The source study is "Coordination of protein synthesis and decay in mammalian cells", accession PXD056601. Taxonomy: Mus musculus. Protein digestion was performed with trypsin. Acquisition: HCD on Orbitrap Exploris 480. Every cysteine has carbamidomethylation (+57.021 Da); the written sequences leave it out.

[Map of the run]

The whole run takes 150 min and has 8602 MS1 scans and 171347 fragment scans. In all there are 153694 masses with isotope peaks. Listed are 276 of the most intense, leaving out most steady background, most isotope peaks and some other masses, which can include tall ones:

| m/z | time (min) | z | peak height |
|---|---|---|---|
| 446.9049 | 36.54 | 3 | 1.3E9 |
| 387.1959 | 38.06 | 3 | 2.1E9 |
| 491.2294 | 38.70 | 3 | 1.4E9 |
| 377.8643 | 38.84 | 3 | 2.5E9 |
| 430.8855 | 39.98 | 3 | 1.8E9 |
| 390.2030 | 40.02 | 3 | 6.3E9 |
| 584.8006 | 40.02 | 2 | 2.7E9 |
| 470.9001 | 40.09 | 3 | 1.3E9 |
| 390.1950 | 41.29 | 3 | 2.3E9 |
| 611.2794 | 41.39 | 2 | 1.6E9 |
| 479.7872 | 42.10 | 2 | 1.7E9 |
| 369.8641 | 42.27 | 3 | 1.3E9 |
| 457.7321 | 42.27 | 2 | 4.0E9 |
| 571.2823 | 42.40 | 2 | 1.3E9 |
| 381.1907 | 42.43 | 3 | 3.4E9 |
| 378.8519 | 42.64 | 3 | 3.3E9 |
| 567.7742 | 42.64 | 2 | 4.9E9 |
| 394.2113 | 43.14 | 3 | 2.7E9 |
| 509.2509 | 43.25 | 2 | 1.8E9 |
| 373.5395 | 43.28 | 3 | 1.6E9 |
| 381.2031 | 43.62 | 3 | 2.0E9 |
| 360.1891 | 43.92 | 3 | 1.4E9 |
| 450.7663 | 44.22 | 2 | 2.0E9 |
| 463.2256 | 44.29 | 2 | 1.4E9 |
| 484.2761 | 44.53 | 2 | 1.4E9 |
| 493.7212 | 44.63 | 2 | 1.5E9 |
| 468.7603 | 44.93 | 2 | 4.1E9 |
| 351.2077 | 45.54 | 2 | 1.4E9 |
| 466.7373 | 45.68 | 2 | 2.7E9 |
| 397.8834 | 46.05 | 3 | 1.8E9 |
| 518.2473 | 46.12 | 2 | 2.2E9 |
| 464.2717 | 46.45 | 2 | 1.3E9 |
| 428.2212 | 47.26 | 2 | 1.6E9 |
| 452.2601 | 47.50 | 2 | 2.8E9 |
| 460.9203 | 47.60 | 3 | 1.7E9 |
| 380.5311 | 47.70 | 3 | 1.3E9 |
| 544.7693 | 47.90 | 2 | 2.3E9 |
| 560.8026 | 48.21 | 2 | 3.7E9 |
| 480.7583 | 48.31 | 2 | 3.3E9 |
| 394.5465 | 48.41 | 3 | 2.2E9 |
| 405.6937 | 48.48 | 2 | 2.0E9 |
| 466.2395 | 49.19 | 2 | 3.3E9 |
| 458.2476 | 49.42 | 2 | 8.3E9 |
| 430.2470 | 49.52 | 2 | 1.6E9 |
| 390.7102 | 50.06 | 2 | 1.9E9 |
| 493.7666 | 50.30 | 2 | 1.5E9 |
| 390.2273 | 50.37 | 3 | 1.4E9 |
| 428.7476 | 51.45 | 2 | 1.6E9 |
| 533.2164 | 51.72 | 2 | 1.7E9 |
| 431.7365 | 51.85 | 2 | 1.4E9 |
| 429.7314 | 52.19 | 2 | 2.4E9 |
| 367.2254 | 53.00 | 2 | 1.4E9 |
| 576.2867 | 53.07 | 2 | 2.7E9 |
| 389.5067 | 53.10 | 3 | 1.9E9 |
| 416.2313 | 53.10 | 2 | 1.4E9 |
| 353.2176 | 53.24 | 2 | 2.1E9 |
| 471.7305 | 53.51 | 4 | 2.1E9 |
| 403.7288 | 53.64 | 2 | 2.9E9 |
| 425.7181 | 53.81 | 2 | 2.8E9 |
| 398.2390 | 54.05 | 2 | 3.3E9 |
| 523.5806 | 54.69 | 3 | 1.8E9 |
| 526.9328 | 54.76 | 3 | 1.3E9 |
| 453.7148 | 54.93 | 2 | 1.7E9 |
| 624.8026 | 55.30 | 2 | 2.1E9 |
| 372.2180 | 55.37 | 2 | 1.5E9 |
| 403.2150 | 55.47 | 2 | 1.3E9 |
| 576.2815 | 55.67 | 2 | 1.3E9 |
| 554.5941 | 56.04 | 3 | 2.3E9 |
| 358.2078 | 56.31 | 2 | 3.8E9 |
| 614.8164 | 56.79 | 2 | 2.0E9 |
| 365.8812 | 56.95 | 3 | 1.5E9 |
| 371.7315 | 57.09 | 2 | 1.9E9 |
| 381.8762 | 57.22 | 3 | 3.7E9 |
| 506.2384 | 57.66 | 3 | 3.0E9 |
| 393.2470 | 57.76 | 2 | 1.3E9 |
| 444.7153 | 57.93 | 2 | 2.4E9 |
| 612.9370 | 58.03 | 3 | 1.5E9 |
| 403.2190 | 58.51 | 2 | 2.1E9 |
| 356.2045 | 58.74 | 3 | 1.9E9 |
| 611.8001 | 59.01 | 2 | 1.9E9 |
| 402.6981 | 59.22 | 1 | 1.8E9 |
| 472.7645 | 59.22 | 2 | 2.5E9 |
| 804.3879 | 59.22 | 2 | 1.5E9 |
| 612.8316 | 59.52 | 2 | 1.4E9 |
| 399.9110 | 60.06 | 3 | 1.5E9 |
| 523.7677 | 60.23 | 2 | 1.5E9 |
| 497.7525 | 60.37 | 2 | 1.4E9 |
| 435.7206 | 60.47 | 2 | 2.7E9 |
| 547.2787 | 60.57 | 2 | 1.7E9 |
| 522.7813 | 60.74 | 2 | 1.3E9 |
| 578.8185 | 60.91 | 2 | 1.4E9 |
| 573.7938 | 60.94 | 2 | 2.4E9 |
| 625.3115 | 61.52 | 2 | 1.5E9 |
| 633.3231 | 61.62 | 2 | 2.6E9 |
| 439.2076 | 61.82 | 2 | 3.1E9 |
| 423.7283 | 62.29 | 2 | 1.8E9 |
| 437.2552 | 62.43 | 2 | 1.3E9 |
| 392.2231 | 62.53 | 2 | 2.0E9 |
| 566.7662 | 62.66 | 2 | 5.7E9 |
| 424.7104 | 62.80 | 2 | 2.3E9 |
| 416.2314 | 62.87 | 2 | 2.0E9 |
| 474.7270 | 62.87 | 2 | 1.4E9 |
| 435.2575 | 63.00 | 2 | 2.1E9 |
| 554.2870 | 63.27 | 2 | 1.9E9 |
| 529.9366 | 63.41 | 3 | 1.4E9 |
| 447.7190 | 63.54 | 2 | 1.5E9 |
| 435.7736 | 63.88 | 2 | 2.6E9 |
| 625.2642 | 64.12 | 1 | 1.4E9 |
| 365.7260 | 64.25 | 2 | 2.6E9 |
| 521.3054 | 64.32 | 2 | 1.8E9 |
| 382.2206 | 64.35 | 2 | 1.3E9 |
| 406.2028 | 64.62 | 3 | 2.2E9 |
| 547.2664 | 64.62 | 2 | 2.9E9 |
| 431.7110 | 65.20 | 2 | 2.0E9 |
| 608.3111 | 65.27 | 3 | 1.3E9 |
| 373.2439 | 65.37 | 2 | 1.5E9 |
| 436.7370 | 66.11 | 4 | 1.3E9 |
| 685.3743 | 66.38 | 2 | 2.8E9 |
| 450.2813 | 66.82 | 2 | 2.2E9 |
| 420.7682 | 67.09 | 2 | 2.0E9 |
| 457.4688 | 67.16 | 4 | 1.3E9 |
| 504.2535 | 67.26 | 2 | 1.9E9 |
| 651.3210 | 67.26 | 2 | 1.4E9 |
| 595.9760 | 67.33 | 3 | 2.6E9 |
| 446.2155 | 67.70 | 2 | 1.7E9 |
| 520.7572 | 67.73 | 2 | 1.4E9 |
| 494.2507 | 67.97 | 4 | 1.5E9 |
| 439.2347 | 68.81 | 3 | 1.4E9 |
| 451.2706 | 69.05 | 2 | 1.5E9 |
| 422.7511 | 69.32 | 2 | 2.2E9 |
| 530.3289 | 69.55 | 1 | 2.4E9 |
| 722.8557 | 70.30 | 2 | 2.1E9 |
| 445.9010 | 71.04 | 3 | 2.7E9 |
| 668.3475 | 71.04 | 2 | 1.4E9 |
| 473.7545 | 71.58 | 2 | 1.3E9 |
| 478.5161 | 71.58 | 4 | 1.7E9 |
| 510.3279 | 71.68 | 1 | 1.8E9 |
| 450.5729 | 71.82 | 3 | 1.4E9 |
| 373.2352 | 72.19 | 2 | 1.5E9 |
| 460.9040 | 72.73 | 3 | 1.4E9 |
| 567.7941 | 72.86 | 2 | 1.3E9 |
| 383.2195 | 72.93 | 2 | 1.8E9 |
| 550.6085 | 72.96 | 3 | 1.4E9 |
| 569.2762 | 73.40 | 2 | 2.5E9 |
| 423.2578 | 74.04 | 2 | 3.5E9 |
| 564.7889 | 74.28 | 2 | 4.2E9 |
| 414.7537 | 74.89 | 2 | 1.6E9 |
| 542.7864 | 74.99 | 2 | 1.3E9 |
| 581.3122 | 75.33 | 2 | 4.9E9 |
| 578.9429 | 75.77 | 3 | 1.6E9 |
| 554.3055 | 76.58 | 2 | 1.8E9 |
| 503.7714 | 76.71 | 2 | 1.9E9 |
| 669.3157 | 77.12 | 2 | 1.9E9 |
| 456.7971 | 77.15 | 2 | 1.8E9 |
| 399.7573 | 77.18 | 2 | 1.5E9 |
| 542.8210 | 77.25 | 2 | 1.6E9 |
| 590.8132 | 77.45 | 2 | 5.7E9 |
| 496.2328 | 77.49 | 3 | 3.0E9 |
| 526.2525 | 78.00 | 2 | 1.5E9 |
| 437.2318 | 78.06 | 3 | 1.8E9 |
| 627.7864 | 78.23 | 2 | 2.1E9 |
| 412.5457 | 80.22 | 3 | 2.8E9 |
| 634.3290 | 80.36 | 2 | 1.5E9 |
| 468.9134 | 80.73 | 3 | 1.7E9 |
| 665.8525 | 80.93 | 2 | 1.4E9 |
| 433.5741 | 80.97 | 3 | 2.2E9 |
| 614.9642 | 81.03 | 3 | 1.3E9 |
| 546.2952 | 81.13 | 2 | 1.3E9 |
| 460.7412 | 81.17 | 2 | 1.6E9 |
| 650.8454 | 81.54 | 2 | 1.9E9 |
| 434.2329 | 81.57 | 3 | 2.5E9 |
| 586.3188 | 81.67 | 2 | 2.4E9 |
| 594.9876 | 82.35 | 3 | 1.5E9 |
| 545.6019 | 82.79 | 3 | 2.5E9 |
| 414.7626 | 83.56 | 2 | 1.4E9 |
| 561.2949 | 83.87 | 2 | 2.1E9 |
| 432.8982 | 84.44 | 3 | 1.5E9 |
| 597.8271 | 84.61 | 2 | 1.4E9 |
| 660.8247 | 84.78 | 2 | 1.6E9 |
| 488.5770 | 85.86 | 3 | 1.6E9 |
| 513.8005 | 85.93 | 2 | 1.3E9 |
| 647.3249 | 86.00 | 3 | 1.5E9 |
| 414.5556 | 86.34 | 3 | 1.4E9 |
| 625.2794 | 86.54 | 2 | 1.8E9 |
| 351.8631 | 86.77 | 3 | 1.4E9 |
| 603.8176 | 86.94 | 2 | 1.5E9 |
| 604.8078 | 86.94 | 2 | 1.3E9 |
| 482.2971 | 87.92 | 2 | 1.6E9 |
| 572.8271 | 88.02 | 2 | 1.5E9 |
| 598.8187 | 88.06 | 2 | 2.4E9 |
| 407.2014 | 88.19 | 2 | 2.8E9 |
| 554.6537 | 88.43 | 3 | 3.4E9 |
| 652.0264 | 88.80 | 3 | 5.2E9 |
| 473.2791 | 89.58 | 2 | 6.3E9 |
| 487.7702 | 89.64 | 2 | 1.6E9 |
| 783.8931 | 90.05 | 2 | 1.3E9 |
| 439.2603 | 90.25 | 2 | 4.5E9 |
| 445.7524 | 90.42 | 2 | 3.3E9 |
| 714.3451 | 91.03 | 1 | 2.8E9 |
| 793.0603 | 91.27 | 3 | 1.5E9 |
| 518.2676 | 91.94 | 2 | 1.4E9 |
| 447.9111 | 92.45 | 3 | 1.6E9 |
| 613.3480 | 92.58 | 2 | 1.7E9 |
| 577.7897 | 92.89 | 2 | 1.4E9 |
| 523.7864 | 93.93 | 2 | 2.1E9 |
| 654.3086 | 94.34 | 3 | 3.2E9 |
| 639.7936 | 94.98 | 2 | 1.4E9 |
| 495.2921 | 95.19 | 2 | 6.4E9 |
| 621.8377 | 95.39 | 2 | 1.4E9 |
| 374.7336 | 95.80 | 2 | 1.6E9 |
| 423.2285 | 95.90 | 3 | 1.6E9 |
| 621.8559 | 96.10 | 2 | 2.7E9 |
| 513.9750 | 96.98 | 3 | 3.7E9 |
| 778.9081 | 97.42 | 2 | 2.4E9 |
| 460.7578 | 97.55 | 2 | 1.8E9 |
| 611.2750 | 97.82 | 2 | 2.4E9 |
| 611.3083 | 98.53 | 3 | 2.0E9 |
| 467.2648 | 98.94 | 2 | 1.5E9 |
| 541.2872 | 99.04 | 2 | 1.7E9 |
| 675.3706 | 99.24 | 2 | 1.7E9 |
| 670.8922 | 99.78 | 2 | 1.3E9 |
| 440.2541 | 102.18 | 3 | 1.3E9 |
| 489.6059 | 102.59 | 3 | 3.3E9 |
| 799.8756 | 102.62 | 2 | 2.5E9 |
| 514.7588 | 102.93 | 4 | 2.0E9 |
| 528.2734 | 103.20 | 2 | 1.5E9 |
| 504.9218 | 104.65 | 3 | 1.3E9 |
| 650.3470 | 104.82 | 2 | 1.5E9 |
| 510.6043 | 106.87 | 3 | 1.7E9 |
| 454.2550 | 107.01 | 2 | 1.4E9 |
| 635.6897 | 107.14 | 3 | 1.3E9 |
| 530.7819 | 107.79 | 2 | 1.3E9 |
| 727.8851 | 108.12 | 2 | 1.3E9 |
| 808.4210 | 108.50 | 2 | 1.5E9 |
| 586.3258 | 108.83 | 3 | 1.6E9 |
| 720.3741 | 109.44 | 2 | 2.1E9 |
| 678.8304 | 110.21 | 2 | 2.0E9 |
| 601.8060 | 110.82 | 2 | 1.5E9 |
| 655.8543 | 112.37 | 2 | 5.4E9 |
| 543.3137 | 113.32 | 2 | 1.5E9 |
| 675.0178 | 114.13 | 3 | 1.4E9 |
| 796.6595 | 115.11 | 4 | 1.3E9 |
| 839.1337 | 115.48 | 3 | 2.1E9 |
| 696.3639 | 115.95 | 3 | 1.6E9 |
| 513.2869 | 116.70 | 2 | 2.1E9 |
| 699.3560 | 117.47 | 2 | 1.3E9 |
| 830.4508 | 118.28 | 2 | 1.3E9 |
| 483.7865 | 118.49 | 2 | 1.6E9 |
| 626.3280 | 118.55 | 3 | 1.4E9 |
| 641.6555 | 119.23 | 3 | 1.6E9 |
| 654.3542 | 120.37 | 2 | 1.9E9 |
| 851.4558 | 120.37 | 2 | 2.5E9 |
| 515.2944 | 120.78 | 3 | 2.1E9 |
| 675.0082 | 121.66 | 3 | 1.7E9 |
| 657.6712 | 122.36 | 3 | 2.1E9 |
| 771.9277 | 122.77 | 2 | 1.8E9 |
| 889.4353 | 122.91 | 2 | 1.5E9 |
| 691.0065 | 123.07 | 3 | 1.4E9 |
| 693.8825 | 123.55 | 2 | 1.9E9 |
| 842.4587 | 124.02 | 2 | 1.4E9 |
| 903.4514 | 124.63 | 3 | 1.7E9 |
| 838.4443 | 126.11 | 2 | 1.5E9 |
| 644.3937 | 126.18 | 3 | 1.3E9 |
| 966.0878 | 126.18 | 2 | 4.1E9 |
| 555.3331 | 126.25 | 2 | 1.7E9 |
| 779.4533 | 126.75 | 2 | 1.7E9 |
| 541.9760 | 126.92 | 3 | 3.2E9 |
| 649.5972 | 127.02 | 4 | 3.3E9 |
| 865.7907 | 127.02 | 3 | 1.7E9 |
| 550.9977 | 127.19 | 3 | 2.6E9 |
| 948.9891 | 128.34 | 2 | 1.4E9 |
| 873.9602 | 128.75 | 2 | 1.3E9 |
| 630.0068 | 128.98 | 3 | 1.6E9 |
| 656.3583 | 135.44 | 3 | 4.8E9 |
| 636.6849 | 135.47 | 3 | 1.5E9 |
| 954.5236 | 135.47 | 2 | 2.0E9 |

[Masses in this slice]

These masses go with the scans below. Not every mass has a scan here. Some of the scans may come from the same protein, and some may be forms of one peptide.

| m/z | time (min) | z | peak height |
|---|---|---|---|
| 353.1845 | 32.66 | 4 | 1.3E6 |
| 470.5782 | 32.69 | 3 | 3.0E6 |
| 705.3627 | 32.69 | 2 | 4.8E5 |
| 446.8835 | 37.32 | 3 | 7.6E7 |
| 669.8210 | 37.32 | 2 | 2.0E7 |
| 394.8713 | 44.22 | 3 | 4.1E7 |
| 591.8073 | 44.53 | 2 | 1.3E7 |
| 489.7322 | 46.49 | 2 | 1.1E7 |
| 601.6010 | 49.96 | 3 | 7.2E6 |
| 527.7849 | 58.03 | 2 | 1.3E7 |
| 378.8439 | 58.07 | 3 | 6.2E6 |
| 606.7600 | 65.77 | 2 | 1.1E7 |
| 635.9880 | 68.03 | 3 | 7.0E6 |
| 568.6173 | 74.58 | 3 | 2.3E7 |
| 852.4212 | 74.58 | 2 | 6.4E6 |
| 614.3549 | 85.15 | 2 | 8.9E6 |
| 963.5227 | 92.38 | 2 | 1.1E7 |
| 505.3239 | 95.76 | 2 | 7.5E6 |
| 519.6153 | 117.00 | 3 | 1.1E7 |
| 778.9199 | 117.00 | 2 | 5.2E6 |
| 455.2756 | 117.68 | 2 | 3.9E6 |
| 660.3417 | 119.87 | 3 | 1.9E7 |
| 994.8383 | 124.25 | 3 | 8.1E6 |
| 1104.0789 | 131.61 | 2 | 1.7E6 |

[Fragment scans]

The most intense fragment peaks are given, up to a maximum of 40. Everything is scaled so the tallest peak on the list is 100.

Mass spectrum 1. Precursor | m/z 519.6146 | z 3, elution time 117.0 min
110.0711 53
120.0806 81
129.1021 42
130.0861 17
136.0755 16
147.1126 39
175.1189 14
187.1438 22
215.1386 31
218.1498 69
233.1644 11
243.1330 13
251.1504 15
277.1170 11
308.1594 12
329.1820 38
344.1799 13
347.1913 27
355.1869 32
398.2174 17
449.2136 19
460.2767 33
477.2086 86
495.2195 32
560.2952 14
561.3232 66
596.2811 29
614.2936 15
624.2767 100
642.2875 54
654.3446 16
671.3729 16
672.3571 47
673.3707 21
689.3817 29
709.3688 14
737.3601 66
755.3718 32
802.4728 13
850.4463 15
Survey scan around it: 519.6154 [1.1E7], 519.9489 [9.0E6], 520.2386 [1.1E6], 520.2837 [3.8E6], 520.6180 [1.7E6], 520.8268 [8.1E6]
Peak annotations: 147.11 [y1], 218.15 [y2], 347.19 [y3], 460.28 [y4], 561.32 [y5], 689.38 [y6], 802.47 [y7], 495.22 [b4], 642.29 [b5], 755.37 [b6], 129.10 [y1-H2O], 130.09 [y1-NH3], 329.18 [y3-H2O], 671.37 [y6-H2O], 672.36 [y6-NH3], 477.21 [b4-H2O], 624.28 [b5-H2O], 737.36 [b6-H2O], 850.45 [b7-H2O], 614.29 [a5], 187.14 [int TL-CO], 215.14 [int TL], 243.13 [int LE], 251.15 [int IH], 344.18 [int TLE], 398.22 [int IHF], 110.07 [imm. H], 120.08 [imm. F]
Likeliest peptide: EDIHFILQTLEAK (confident, 99%)

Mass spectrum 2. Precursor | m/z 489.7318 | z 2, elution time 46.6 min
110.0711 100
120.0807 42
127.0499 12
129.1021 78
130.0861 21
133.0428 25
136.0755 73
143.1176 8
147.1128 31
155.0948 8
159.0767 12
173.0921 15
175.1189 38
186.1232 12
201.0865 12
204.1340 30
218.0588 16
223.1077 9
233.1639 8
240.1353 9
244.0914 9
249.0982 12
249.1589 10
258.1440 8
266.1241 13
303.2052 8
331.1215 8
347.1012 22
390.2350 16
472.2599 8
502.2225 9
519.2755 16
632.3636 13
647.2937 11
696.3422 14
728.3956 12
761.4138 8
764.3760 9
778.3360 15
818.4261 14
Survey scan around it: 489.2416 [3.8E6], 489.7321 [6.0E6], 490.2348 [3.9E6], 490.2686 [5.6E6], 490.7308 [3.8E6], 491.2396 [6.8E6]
Peak annotations: 147.11 [y1], 204.13 [y2], 303.21 [y3], 390.24 [y4], 519.28 [y5], 632.36 [y6], 761.41 [y7], 818.43 [y8], 218.06 [b2], 347.10 [b3], 129.10 [y1-H2O], 130.09 [y1-NH3], 186.12 [y2-H2O], 133.04 [a1]
Likeliest peptide: CGEIESVGK (confident, 99%)

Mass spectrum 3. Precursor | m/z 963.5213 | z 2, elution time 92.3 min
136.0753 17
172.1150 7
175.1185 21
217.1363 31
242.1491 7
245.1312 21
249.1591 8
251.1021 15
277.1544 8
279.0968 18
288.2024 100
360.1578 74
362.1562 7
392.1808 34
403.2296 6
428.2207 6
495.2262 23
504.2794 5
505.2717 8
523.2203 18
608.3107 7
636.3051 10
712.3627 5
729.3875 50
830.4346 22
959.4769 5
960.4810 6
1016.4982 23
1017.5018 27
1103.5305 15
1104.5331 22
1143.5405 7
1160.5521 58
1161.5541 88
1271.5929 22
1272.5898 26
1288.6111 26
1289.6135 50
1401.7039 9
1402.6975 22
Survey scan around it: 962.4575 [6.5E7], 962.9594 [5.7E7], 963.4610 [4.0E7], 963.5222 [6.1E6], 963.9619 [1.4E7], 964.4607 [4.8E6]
Peak annotations: nothing assigned
Likeliest peptide: no confident match
Part of the spectrum fits: MLDYLQGSGETPQTDIR/2 at m/z 962.46, with 175.12 [y1], 245.13 [b2], 288.20 [y2], 360.16 [b3], 403.23 [y3], 504.28 [y4], 523.22 [b4], 636.31 [b5], 729.39 [y6], 830.43 [y7], 959.48 [y8], 1016.50 [y9], 1103.53 [y10], 1160.55 [y11], 1288.61 [y12], 1401.70 [y13]

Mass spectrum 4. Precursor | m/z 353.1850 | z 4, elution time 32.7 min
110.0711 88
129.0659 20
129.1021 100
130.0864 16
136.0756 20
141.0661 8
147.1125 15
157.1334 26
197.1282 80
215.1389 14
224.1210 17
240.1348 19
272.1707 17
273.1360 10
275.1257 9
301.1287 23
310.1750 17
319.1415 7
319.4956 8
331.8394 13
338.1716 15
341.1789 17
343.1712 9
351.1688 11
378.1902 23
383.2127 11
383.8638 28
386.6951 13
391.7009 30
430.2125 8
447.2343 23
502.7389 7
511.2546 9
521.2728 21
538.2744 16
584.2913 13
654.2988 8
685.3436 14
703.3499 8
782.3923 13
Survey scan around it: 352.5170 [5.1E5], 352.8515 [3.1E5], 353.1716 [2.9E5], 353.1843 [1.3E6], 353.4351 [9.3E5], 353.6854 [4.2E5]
Peak annotations: 147.11 [y1], 310.18 [y2], 447.23 [y3], 224.12 [y3(2+)], 584.29 [y4], 685.34 [y5], 343.17 [y5(2+)], 782.39 [y6], 391.70 [y6(2+)], 129.10 [y1-H2O], 130.09 [y1-NH3], 430.21 [y3-NH3], 215.14 [a2], 110.07 [imm. H], 136.08 [imm. Y]
Likeliest peptide: ELEQKPTHHYK (confident, 99%)

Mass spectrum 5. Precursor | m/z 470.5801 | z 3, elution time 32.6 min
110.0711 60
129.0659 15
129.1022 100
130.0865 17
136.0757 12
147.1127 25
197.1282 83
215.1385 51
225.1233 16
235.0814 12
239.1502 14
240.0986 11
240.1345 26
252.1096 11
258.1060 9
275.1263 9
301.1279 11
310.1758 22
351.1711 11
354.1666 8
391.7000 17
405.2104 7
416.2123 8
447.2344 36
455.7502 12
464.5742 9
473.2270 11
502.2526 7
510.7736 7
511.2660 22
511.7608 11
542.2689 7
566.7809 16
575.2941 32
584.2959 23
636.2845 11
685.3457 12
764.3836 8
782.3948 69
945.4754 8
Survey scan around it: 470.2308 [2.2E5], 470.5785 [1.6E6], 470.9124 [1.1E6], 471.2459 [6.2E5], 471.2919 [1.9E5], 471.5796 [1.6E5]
The same neutral mass as scan 4, at another charge and at about the same time. Recurring here: scan 4's y1, y2, y3, y4, y5, y6 and y6(2+).
Peak annotations: 147.11 [y1], 310.18 [y2], 447.23 [y3], 584.30 [y4], 685.35 [y5], 782.39 [y6], 391.70 [y6(2+)], 455.75 [y7(2+)], 129.10 [y1-H2O], 130.09 [y1-NH3], 764.38 [y6-H2O], 510.77 [y8-H2O(2+)], 511.27 [y8-NH3(2+)], 575.29 [y9-H2O(2+)], 225.12 [b2-H2O], 354.17 [b3-H2O], 405.21 [b7-NH3(2+)], 945.48 [b8-H2O], 542.27 [b9-NH3(2+)], 215.14 [a2], 464.57 [precursor-H2O(3+)], 240.10 [int EQ-H2O], 258.11 [int EQ], 275.13 [int HH], 301.13 [int HY], 473.23 [int PTHH], 636.28 [int PTHHY], 110.07 [imm. H], 136.08 [imm. Y]
Likeliest peptide: ELEQKPTHHYK (fairly confident, 90%)

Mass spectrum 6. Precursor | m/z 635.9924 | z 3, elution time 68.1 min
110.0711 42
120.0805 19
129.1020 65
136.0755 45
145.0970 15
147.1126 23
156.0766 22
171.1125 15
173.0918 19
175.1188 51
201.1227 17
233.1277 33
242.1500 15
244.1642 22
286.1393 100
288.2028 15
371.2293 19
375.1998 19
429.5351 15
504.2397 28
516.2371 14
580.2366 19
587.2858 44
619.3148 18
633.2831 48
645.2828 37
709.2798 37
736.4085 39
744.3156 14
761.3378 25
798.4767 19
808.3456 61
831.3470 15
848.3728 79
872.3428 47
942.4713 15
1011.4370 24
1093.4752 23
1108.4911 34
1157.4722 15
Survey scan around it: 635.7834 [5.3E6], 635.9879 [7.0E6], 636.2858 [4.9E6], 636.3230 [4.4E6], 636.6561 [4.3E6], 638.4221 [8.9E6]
Peak annotations: 175.12 [y1], 375.20 [y3], 504.24 [y4], 633.28 [y5], 761.34 [y6], 848.37 [y7], 1011.44 [y8], 1108.49 [y9], 798.48 [b7], 744.32 [y6-NH3], 831.35 [y7-NH3], 136.08 [imm. Y]
Likeliest peptide: LKQLSVEPYSQEEAER (confident, 99%)
Further peaks fit a co-eluting peptide: LGDLYEEEM[Oxidation]R/2 at m/z 635.78, with 171.11 [b2], 286.14 [b3], 580.24 [y4], 709.28 [y5], 872.34 [y6], 1157.47 [y9]

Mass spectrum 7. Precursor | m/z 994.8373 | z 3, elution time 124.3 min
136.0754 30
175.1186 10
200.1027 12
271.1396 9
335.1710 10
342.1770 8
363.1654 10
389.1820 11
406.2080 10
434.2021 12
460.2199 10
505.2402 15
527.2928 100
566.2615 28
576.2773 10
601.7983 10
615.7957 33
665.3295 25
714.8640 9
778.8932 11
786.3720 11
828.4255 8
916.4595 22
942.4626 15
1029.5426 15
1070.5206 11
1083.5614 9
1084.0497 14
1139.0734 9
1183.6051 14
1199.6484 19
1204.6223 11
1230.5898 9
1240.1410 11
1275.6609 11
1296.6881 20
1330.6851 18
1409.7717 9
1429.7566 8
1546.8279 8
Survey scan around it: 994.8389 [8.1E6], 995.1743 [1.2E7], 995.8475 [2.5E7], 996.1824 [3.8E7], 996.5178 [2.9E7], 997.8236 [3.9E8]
Peak annotations: 175.12 [y1], 527.29 [y5], 786.37 [y8], 942.46 [y10], 1070.52 [y11], 1183.61 [y12], 1296.69 [y13], 1409.77 [y14], 1546.83 [y15], 200.10 [b3], 363.17 [b4], 434.20 [b5], 505.24 [b6], 576.28 [b7], 1139.07 [y22-NH3(2+)], 335.17 [a4], 406.21 [a5], 136.08 [imm. Y]
Likeliest peptide: AGAYAAALQGYQDGVHILLQGVSGDPSPAR (confident, 99%)

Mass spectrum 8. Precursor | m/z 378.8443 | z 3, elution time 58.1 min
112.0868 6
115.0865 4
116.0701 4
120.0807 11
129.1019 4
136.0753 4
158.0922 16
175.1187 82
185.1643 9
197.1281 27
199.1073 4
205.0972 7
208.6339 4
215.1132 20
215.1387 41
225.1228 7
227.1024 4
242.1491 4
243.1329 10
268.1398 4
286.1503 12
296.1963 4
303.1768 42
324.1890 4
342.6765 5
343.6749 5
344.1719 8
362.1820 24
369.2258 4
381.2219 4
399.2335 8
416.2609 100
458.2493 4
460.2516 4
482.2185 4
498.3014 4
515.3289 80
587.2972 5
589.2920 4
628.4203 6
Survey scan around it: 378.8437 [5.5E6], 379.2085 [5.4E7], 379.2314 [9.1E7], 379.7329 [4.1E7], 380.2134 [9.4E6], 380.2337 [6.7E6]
Peak annotations: nothing assigned
Likeliest peptide: no peptide assigned

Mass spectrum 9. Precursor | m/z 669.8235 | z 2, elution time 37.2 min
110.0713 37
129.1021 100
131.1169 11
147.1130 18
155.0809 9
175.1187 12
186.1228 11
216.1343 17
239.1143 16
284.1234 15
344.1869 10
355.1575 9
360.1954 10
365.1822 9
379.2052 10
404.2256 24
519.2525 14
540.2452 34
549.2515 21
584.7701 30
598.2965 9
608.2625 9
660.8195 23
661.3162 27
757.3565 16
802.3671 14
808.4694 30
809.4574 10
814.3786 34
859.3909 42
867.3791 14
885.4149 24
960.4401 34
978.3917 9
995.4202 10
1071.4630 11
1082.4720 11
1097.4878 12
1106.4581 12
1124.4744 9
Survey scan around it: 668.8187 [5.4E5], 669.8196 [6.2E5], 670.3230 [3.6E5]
Peak annotations: 175.12 [y1], 404.23 [y4], 519.25 [y5], 802.37 [y8], 859.39 [y9], 960.44 [y10], 1097.49 [y11], 549.25 [y11(2+)], 379.21 [b3], 540.25 [y11-H2O(2+)], 344.19 [b7-H2O(2+)], 660.82 [precursor-H2O(2+)], 661.32 [precursor-NH3(2+)], 155.08 [int GP], 239.11 [int HT], 284.12 [int PAD], 110.07 [imm. H]
Likeliest peptide: LQHTGPADDGATR (confident, 99%)

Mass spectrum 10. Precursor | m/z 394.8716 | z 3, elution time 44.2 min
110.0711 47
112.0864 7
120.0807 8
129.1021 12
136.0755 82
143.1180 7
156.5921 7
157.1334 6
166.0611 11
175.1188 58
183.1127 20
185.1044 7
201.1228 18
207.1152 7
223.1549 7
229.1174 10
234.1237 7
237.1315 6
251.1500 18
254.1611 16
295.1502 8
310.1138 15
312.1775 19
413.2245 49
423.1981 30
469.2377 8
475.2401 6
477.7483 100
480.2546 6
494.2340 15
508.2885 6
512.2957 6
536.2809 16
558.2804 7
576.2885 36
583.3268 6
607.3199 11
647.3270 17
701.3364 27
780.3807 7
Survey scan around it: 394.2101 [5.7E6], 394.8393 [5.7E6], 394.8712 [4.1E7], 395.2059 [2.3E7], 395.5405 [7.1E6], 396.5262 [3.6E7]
Peak annotations: 175.12 [y1], 312.18 [y2], 156.59 [y2(2+)], 413.22 [y3], 207.12 [y3(2+)], 576.29 [y4], 647.33 [y5], 251.15 [b2], 423.20 [b4], 536.28 [b5], 607.32 [b6], 295.15 [y2-NH3], 558.28 [y4-H2O], 223.15 [a2], 508.29 [a5], 201.12 [int DL-CO], 229.12 [int DL], 310.11 [int HGD], 110.07 [imm. H], 112.09 [imm. R-NH3], 136.08 [imm. Y]
Likeliest peptide: LHGDLAYTHR (confident, 99%)

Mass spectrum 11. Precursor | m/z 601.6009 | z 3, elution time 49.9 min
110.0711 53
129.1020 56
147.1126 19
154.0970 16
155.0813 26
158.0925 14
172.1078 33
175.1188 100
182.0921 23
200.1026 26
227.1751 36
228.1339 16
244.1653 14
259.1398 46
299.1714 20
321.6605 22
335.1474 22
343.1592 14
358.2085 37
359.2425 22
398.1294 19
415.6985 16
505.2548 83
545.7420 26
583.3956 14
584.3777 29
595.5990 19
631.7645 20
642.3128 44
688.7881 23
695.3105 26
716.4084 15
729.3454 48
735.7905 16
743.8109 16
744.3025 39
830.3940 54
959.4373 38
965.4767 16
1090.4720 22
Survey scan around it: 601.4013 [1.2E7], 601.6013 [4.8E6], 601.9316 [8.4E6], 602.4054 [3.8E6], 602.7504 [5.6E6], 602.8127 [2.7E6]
Peak annotations: 175.12 [y1], 335.15 [y2], 505.25 [y4], 642.31 [y5], 321.66 [y5(2+)], 729.35 [y6], 830.39 [y7], 415.70 [y7(2+)], 959.44 [y8], 1090.47 [y9], 545.74 [y9(2+)], 631.76 [y11(2+)], 688.79 [y12(2+)], 200.10 [b2], 299.17 [b3], 158.09 [y1-NH3], 743.81 [y13-H2O(2+)], 744.30 [y13-NH3(2+)], 182.09 [b2-H2O], 695.31 [b7-H2O], 172.11 [a2], 595.60 [precursor-H2O(3+)], 228.13 [int VQ], 110.07 [imm. H]
Likeliest peptide: QAVQNGDMETSHGICR (confident, 99%)

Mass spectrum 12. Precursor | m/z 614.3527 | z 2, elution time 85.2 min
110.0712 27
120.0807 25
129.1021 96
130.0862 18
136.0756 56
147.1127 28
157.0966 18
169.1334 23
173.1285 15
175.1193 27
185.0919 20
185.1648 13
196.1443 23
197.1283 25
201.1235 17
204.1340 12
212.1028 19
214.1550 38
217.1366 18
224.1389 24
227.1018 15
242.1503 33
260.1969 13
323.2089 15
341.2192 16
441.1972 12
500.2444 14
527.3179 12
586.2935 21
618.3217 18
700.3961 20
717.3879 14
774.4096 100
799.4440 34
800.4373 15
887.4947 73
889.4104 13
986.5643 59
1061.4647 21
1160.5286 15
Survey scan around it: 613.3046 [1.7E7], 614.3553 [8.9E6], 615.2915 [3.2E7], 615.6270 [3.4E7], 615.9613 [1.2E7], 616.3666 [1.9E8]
Peak annotations: 175.12 [y1], 618.32 [y5], 717.39 [y6], 774.41 [y7], 887.49 [y8], 986.56 [y9], 242.15 [b2], 341.22 [b3], 224.14 [b2-H2O], 323.21 [b3-H2O], 214.16 [a2]
Likeliest peptide: QLVIGVNEVTR (confident, 99%)

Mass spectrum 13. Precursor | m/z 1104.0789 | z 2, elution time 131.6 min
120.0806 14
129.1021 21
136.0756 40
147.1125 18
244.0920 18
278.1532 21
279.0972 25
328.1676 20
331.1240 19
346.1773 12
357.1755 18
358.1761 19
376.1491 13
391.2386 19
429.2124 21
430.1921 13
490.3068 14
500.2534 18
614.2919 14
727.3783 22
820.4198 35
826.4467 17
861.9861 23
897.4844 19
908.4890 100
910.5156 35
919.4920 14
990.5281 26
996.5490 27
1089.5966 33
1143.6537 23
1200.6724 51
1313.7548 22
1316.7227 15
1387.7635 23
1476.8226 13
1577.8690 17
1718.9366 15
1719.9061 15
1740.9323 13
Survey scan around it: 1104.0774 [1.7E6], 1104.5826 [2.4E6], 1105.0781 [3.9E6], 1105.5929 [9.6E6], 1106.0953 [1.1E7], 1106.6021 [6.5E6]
Peak annotations: 147.11 [y1], 278.15 [y2], 391.24 [y3], 490.31 [y4], 820.42 [y7], 919.49 [y8], 990.53 [y9], 1089.60 [y10], 1316.72 [y12], 1387.76 [y13], 908.49 [y17(2+)], 279.10 [b2], 129.10 [y1-H2O], 244.09 [int QD], 331.12 [int SQD], 358.18 [int PPY], 429.21 [int PPYA], 430.19 [int VSQD], 500.25 [int PPYAA], 614.29 [int PPYAAN], 136.08 [imm. Y]
Likeliest peptide: YDLPPYAANIVAVSQDVLMK (confident, 99%)

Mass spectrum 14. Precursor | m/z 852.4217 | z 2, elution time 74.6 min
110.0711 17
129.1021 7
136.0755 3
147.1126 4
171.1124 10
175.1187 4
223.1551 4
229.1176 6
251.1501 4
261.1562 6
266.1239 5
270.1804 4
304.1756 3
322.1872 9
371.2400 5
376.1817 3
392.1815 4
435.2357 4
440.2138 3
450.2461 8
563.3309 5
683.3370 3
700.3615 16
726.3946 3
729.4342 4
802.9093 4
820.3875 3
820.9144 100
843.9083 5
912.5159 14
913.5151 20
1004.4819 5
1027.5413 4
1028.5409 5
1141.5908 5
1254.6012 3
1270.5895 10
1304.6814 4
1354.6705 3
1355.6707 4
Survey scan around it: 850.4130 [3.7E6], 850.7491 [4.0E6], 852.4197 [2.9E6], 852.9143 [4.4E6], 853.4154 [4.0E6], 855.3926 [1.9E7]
Peak annotations: 147.11 [y1], 261.16 [y2], 376.18 [y3], 700.36 [y6], 1254.60 [y10], 322.19 [b3], 450.25 [b4], 563.33 [b5], 726.39 [b6], 1004.48 [b8], 129.10 [y1-H2O], 683.34 [y6-NH3], 304.18 [b3-H2O], 843.91 [precursor-NH3(2+)], 440.21 [int DPNI], 110.07 [imm. H], 136.08 [imm. Y]
Likeliest peptide: ALHQLYYDPNIDNK (confident, 99%)

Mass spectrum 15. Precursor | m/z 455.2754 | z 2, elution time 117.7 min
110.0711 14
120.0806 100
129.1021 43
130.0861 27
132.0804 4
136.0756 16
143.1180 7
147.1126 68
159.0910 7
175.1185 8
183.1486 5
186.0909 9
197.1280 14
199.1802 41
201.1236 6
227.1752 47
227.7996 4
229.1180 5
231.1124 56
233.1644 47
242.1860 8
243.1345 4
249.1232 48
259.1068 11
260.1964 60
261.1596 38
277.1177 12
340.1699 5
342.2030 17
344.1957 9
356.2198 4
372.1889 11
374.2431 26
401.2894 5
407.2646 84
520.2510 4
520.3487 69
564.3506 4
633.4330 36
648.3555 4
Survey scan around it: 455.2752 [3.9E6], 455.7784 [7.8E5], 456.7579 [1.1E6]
Peak annotations: 147.11 [y1], 260.20 [y2], 407.26 [y3], 520.35 [y4], 633.43 [y5], 277.12 [b2], 129.10 [y1-H2O], 130.09 [y1-NH3], 242.19 [y2-H2O], 259.11 [b2-H2O], 372.19 [b3-H2O], 249.12 [a2], 199.18 [int II-CO], 227.18 [int II], 233.16 [int FI-CO], 261.16 [int FI], 374.24 [int FII], 120.08 [imm. F]
Likeliest peptide: EFIIFLK (confident, 99%)

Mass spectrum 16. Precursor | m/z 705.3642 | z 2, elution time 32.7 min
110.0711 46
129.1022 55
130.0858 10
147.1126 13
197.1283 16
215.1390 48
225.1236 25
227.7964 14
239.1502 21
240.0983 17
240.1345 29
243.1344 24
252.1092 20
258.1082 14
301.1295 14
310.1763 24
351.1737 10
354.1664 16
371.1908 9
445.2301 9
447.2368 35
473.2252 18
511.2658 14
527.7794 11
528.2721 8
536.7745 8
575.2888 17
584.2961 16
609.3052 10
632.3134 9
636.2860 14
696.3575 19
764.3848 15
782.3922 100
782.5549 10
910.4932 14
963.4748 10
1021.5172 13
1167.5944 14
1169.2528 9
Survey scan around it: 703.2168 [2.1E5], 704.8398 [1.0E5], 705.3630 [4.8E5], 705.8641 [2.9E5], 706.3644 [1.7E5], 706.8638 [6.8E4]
The same neutral mass as scan 4, at another charge and at about the same time. The peaks in common include that scan's y1, y2, y3, y4 and y6.
Peak annotations: 147.11 [y1], 310.18 [y2], 447.24 [y3], 584.30 [y4], 782.39 [y6], 910.49 [y7], 1167.59 [y9], 243.13 [b2], 632.31 [b10(2+)], 129.10 [y1-H2O], 130.09 [y1-NH3], 764.38 [y6-H2O], 1021.52 [y8-NH3], 511.27 [y8-NH3(2+)], 575.29 [y9-H2O(2+)], 225.12 [b2-H2O], 354.17 [b3-H2O], 215.14 [a2], 696.36 [precursor-H2O(2+)], 240.10 [int EQ-H2O], 258.11 [int EQ], 301.13 [int HY], 371.19 [int LEQ], 473.23 [int PTHH], 636.29 [int PTHHY], 110.07 [imm. H]
Likeliest peptide: ELEQKPTHHYK (confident, 99%)

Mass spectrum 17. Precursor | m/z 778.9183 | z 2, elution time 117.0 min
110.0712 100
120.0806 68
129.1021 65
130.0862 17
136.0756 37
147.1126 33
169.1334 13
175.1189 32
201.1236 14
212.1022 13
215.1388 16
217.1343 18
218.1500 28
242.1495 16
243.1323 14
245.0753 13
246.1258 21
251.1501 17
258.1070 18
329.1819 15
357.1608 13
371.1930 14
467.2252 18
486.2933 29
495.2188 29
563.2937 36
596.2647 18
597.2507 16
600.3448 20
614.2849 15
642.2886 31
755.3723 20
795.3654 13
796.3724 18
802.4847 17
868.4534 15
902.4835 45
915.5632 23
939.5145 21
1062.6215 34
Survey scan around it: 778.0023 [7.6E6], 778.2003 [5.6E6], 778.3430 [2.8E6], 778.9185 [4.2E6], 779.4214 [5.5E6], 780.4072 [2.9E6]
Same neutral mass as scan 1, in a different charge state and at about the same time. Recurring here: that scan's b4, b5, b6, y1 and y2.
Peak annotations: 147.11 [y1], 218.15 [y2], 915.56 [y8], 1062.62 [y9], 600.34 [y10(2+)], 245.08 [b2], 495.22 [b4], 642.29 [b5], 755.37 [b6], 868.45 [b7], 129.10 [y1-H2O], 130.09 [y1-NH3], 201.12 [y2-NH3], 329.18 [y3-H2O], 467.23 [a4], 215.14 [int TL], 242.15 [int LQ], 243.13 [int LE], 251.15 [int IH], 110.07 [imm. H], 120.08 [imm. F]
Likeliest peptide: EDIHFILQTLEAK (confident, 99%)

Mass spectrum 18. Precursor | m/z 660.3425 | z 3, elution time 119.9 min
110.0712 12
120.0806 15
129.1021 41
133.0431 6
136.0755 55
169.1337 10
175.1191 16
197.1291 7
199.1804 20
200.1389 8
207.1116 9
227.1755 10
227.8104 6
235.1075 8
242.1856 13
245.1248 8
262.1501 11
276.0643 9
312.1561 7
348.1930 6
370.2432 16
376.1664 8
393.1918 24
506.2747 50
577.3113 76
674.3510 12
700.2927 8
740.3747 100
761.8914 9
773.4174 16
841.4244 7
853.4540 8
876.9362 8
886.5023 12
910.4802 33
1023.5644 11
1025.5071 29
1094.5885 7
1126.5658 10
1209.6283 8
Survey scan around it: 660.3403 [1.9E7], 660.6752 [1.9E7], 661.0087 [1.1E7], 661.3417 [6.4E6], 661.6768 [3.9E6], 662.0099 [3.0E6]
Peak annotations: 175.12 [y1], 262.15 [y2], 393.19 [y3], 506.27 [y4], 577.31 [y5], 740.37 [y6], 853.45 [y7], 910.48 [y8], 1025.51 [y9], 242.19 [b2], 370.24 [b3], 841.42 [b7], 1126.57 [b10], 245.12 [y2-NH3], 376.17 [y3-NH3], 169.13 [int PV-CO], 197.13 [int PV], 207.11 [int YA-CO], 235.11 [int YA], 276.06 [int DC], 312.16 [int PVD], 348.19 [int LYA], 700.29 [int PVDCLD], 133.04 [imm. C(cam)], 136.08 [imm. Y]
Likeliest peptide: LKQPVDCLDGLYALMSR (confident, 98%)
Further peaks fit a co-eluting peptide: ILTEAEIDAHLVALAERD/3 at m/z 660.35, with 227.18 [b2], 773.42 [y7], 886.50 [y8], 1094.59 [y10], 1209.63 [y11]

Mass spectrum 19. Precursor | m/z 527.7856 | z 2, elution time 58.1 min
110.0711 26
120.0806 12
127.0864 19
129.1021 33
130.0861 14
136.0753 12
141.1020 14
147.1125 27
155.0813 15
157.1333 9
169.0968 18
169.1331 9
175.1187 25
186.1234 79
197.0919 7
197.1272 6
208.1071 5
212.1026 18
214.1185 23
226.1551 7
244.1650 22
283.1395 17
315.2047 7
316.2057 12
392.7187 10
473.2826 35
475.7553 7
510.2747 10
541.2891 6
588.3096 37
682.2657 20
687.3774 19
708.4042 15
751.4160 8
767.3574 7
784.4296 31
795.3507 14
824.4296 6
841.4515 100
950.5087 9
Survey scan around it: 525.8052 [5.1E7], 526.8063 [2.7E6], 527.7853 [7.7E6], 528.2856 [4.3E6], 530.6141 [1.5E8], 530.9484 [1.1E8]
Peak annotations: 175.12 [y1], 473.28 [y4], 588.31 [y5], 687.38 [y6], 784.43 [y7], 392.72 [y7(2+)], 841.45 [y8], 214.12 [b2], 824.43 [y8-NH3], 197.09 [b2-NH3], 186.12 [a2], 127.09 [int GP-CO], 155.08 [int GP], 169.13 [int PV-CO], 197.13 [int PV]
Likeliest peptide: NVGPVDAQVR (confident, 99%)

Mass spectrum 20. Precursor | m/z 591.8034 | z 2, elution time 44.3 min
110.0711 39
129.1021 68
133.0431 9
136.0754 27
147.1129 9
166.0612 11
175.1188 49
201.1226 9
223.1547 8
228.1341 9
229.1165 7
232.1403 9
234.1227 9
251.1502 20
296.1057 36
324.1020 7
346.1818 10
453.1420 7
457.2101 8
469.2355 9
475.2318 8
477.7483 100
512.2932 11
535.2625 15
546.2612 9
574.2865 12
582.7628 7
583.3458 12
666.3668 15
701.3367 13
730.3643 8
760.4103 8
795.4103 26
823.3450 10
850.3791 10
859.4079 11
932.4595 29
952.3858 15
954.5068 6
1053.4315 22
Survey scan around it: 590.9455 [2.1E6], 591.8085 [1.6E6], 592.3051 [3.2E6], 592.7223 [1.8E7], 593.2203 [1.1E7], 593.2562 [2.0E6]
Peak annotations: 175.12 [y1], 760.41 [y6], 932.46 [y8], 535.26 [y9(2+)], 251.15 [b2], 223.15 [a2], 110.07 [imm. H], 136.08 [imm. Y]
Likeliest peptide: LHGDLAYTHR (fairly confident, 85%); LDPRPEYHR (doubtful, 5%)
More than one sequence is compatible with the scan.
Further peaks fit a co-eluting peptide: CYEM[Oxidation]ASHLR/2 at m/z 591.75, with 324.10 [b2], 453.14 [b3], 512.29 [y4], 730.36 [y6], 859.41 [y7]

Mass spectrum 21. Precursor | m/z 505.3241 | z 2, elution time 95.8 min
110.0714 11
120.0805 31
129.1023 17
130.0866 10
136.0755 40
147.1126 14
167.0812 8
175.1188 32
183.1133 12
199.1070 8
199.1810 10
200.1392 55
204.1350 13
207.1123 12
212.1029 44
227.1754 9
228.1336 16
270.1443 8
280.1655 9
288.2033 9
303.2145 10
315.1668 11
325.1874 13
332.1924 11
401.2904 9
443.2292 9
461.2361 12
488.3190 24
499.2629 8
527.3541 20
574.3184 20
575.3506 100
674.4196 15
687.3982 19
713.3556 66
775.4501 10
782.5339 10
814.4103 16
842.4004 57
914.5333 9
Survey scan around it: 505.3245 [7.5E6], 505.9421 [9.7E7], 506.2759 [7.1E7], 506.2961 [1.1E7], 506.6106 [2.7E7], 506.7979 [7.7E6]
Peak annotations: 147.11 [y1], 527.35 [y5], 228.13 [b2], 129.10 [y1-H2O], 130.09 [y1-NH3], 200.14 [a2]
Likeliest peptide: NILAAPGILK (fairly confident, 90%)
Further peaks fit a co-eluting peptide: NLRDVDEVSSLLR/3 at m/z 505.94, with 175.12 [y1], 288.20 [y2], 401.29 [y3], 488.32 [y4], 499.26 [b4], 575.35 [y5], 674.42 [y6], 713.36 [b6], 842.40 [b7]

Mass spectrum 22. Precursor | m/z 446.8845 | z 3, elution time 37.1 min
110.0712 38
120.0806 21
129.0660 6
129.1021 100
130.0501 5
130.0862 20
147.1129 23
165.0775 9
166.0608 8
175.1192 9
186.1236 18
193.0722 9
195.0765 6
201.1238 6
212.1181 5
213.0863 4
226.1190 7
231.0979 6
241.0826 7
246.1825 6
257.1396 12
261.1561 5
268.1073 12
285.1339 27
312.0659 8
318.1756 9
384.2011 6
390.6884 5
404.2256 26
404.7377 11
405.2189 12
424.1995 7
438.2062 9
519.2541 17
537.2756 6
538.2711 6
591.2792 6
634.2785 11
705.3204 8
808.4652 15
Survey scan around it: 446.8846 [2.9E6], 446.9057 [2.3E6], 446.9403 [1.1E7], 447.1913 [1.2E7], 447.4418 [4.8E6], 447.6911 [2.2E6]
Same neutral mass as scan 9, at another charge and at about the same time. The peaks in common include scan 9's y1, y4 and y5.
Peak annotations: 175.12 [y1], 404.23 [y4], 519.25 [y5], 634.28 [y6], 705.32 [y7], 537.28 [b5], 226.12 [int GPA], 110.07 [imm. H]
Likeliest peptide: LQHTGPADDGATR (confident, 99%)

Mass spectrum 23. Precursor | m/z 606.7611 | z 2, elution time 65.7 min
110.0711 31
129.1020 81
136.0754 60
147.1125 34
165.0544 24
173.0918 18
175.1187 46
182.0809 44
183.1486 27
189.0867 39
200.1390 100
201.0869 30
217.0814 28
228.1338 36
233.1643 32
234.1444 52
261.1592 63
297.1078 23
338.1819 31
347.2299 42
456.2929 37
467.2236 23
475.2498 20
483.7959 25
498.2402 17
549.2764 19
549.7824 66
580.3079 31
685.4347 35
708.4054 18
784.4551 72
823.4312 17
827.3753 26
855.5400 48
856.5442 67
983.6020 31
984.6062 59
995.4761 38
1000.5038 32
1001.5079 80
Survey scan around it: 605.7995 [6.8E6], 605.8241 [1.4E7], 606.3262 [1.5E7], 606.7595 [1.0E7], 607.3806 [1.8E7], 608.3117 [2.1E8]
Peak annotations: 182.08 [y1], 297.11 [y2], 827.38 [b8-H2O], 110.07 [imm. H], 136.08 [imm. Y]
Likeliest peptide: GLHGTDYTADY (tentative, 60%)

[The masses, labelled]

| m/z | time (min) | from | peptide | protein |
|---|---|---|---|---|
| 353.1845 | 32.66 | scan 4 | ELEQKPTHHYK | Wdr81 |
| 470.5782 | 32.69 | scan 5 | ELEQKPTHHYK | Wdr81 |
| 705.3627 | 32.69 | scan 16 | ELEQKPTHHYK | Wdr81 |
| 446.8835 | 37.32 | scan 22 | LQHTGPADDGATR | Pkp4 |
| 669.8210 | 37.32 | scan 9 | LQHTGPADDGATR | Pkp4 |
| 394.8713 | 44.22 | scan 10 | LHGDLAYTHR | Snx15 |
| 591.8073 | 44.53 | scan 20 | LHGDLAYTHR | Snx15 |
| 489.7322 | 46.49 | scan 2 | CGEIESVGK | Ipo13 |
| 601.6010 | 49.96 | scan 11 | QAVQNGDMETSHGICR | Ipo13 |
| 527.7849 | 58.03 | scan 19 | NVGPVDAQVR | Dnajc24 |
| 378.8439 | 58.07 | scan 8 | unlabelled | - |
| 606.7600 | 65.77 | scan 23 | GLHGTDYTADY (uncertain) | Ipo13, if the peptide is right |
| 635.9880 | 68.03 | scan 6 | LKQLSVEPYSQEEAER | Znf593 |
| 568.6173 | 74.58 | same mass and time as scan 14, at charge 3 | ALHQLYYDPNIDNK | Ipo13 |
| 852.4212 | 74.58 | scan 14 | ALHQLYYDPNIDNK | Ipo13 |
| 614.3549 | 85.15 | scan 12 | QLVIGVNEVTR | Rpp38 |
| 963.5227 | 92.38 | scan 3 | unlabelled | - |
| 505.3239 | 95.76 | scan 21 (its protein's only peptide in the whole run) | NILAAPGILK | Dusp22 (rests on one peptide) |
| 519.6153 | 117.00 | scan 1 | EDIHFILQTLEAK | Rpp38 |
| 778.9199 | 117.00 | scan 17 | EDIHFILQTLEAK | Rpp38 |
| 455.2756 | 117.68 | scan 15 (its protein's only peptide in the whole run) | EFIIFLK | UPF0538 protein C2orf76 homolog (Q9CRW3) (rests on one peptide) |
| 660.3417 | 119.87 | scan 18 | LKQPVDCLDGLYALMSR | Axl |
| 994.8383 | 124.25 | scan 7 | AGAYAAALQGYQDGVHILLQGVSGDPSPAR | Snx15 |
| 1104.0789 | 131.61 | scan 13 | YDLPPYAANIVAVSQDVLMK | Ipo13 |

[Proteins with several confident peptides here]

- Scans 1, 12 and 17: 2 peptides of Ribonuclease P protein subunit p38 (Rpp38, Q80UU2). These scans cover residues 39-51 and 107-117 of its 280 residues.
- Scans 2, 11, 13 and 14: 4 peptides of Importin-13 (Ipo13, Q8K0C1). These scans cover residues 29-42, 295-310, 560-579 and 848-856 of its 963 residues. Scan 23 may belong here too.
- Scans 7, 10 and 20: 2 peptides of Sorting nexin-15 (Snx15, Q91WE1). These scans cover residues 58-67 and 285-314 of its 337 residues.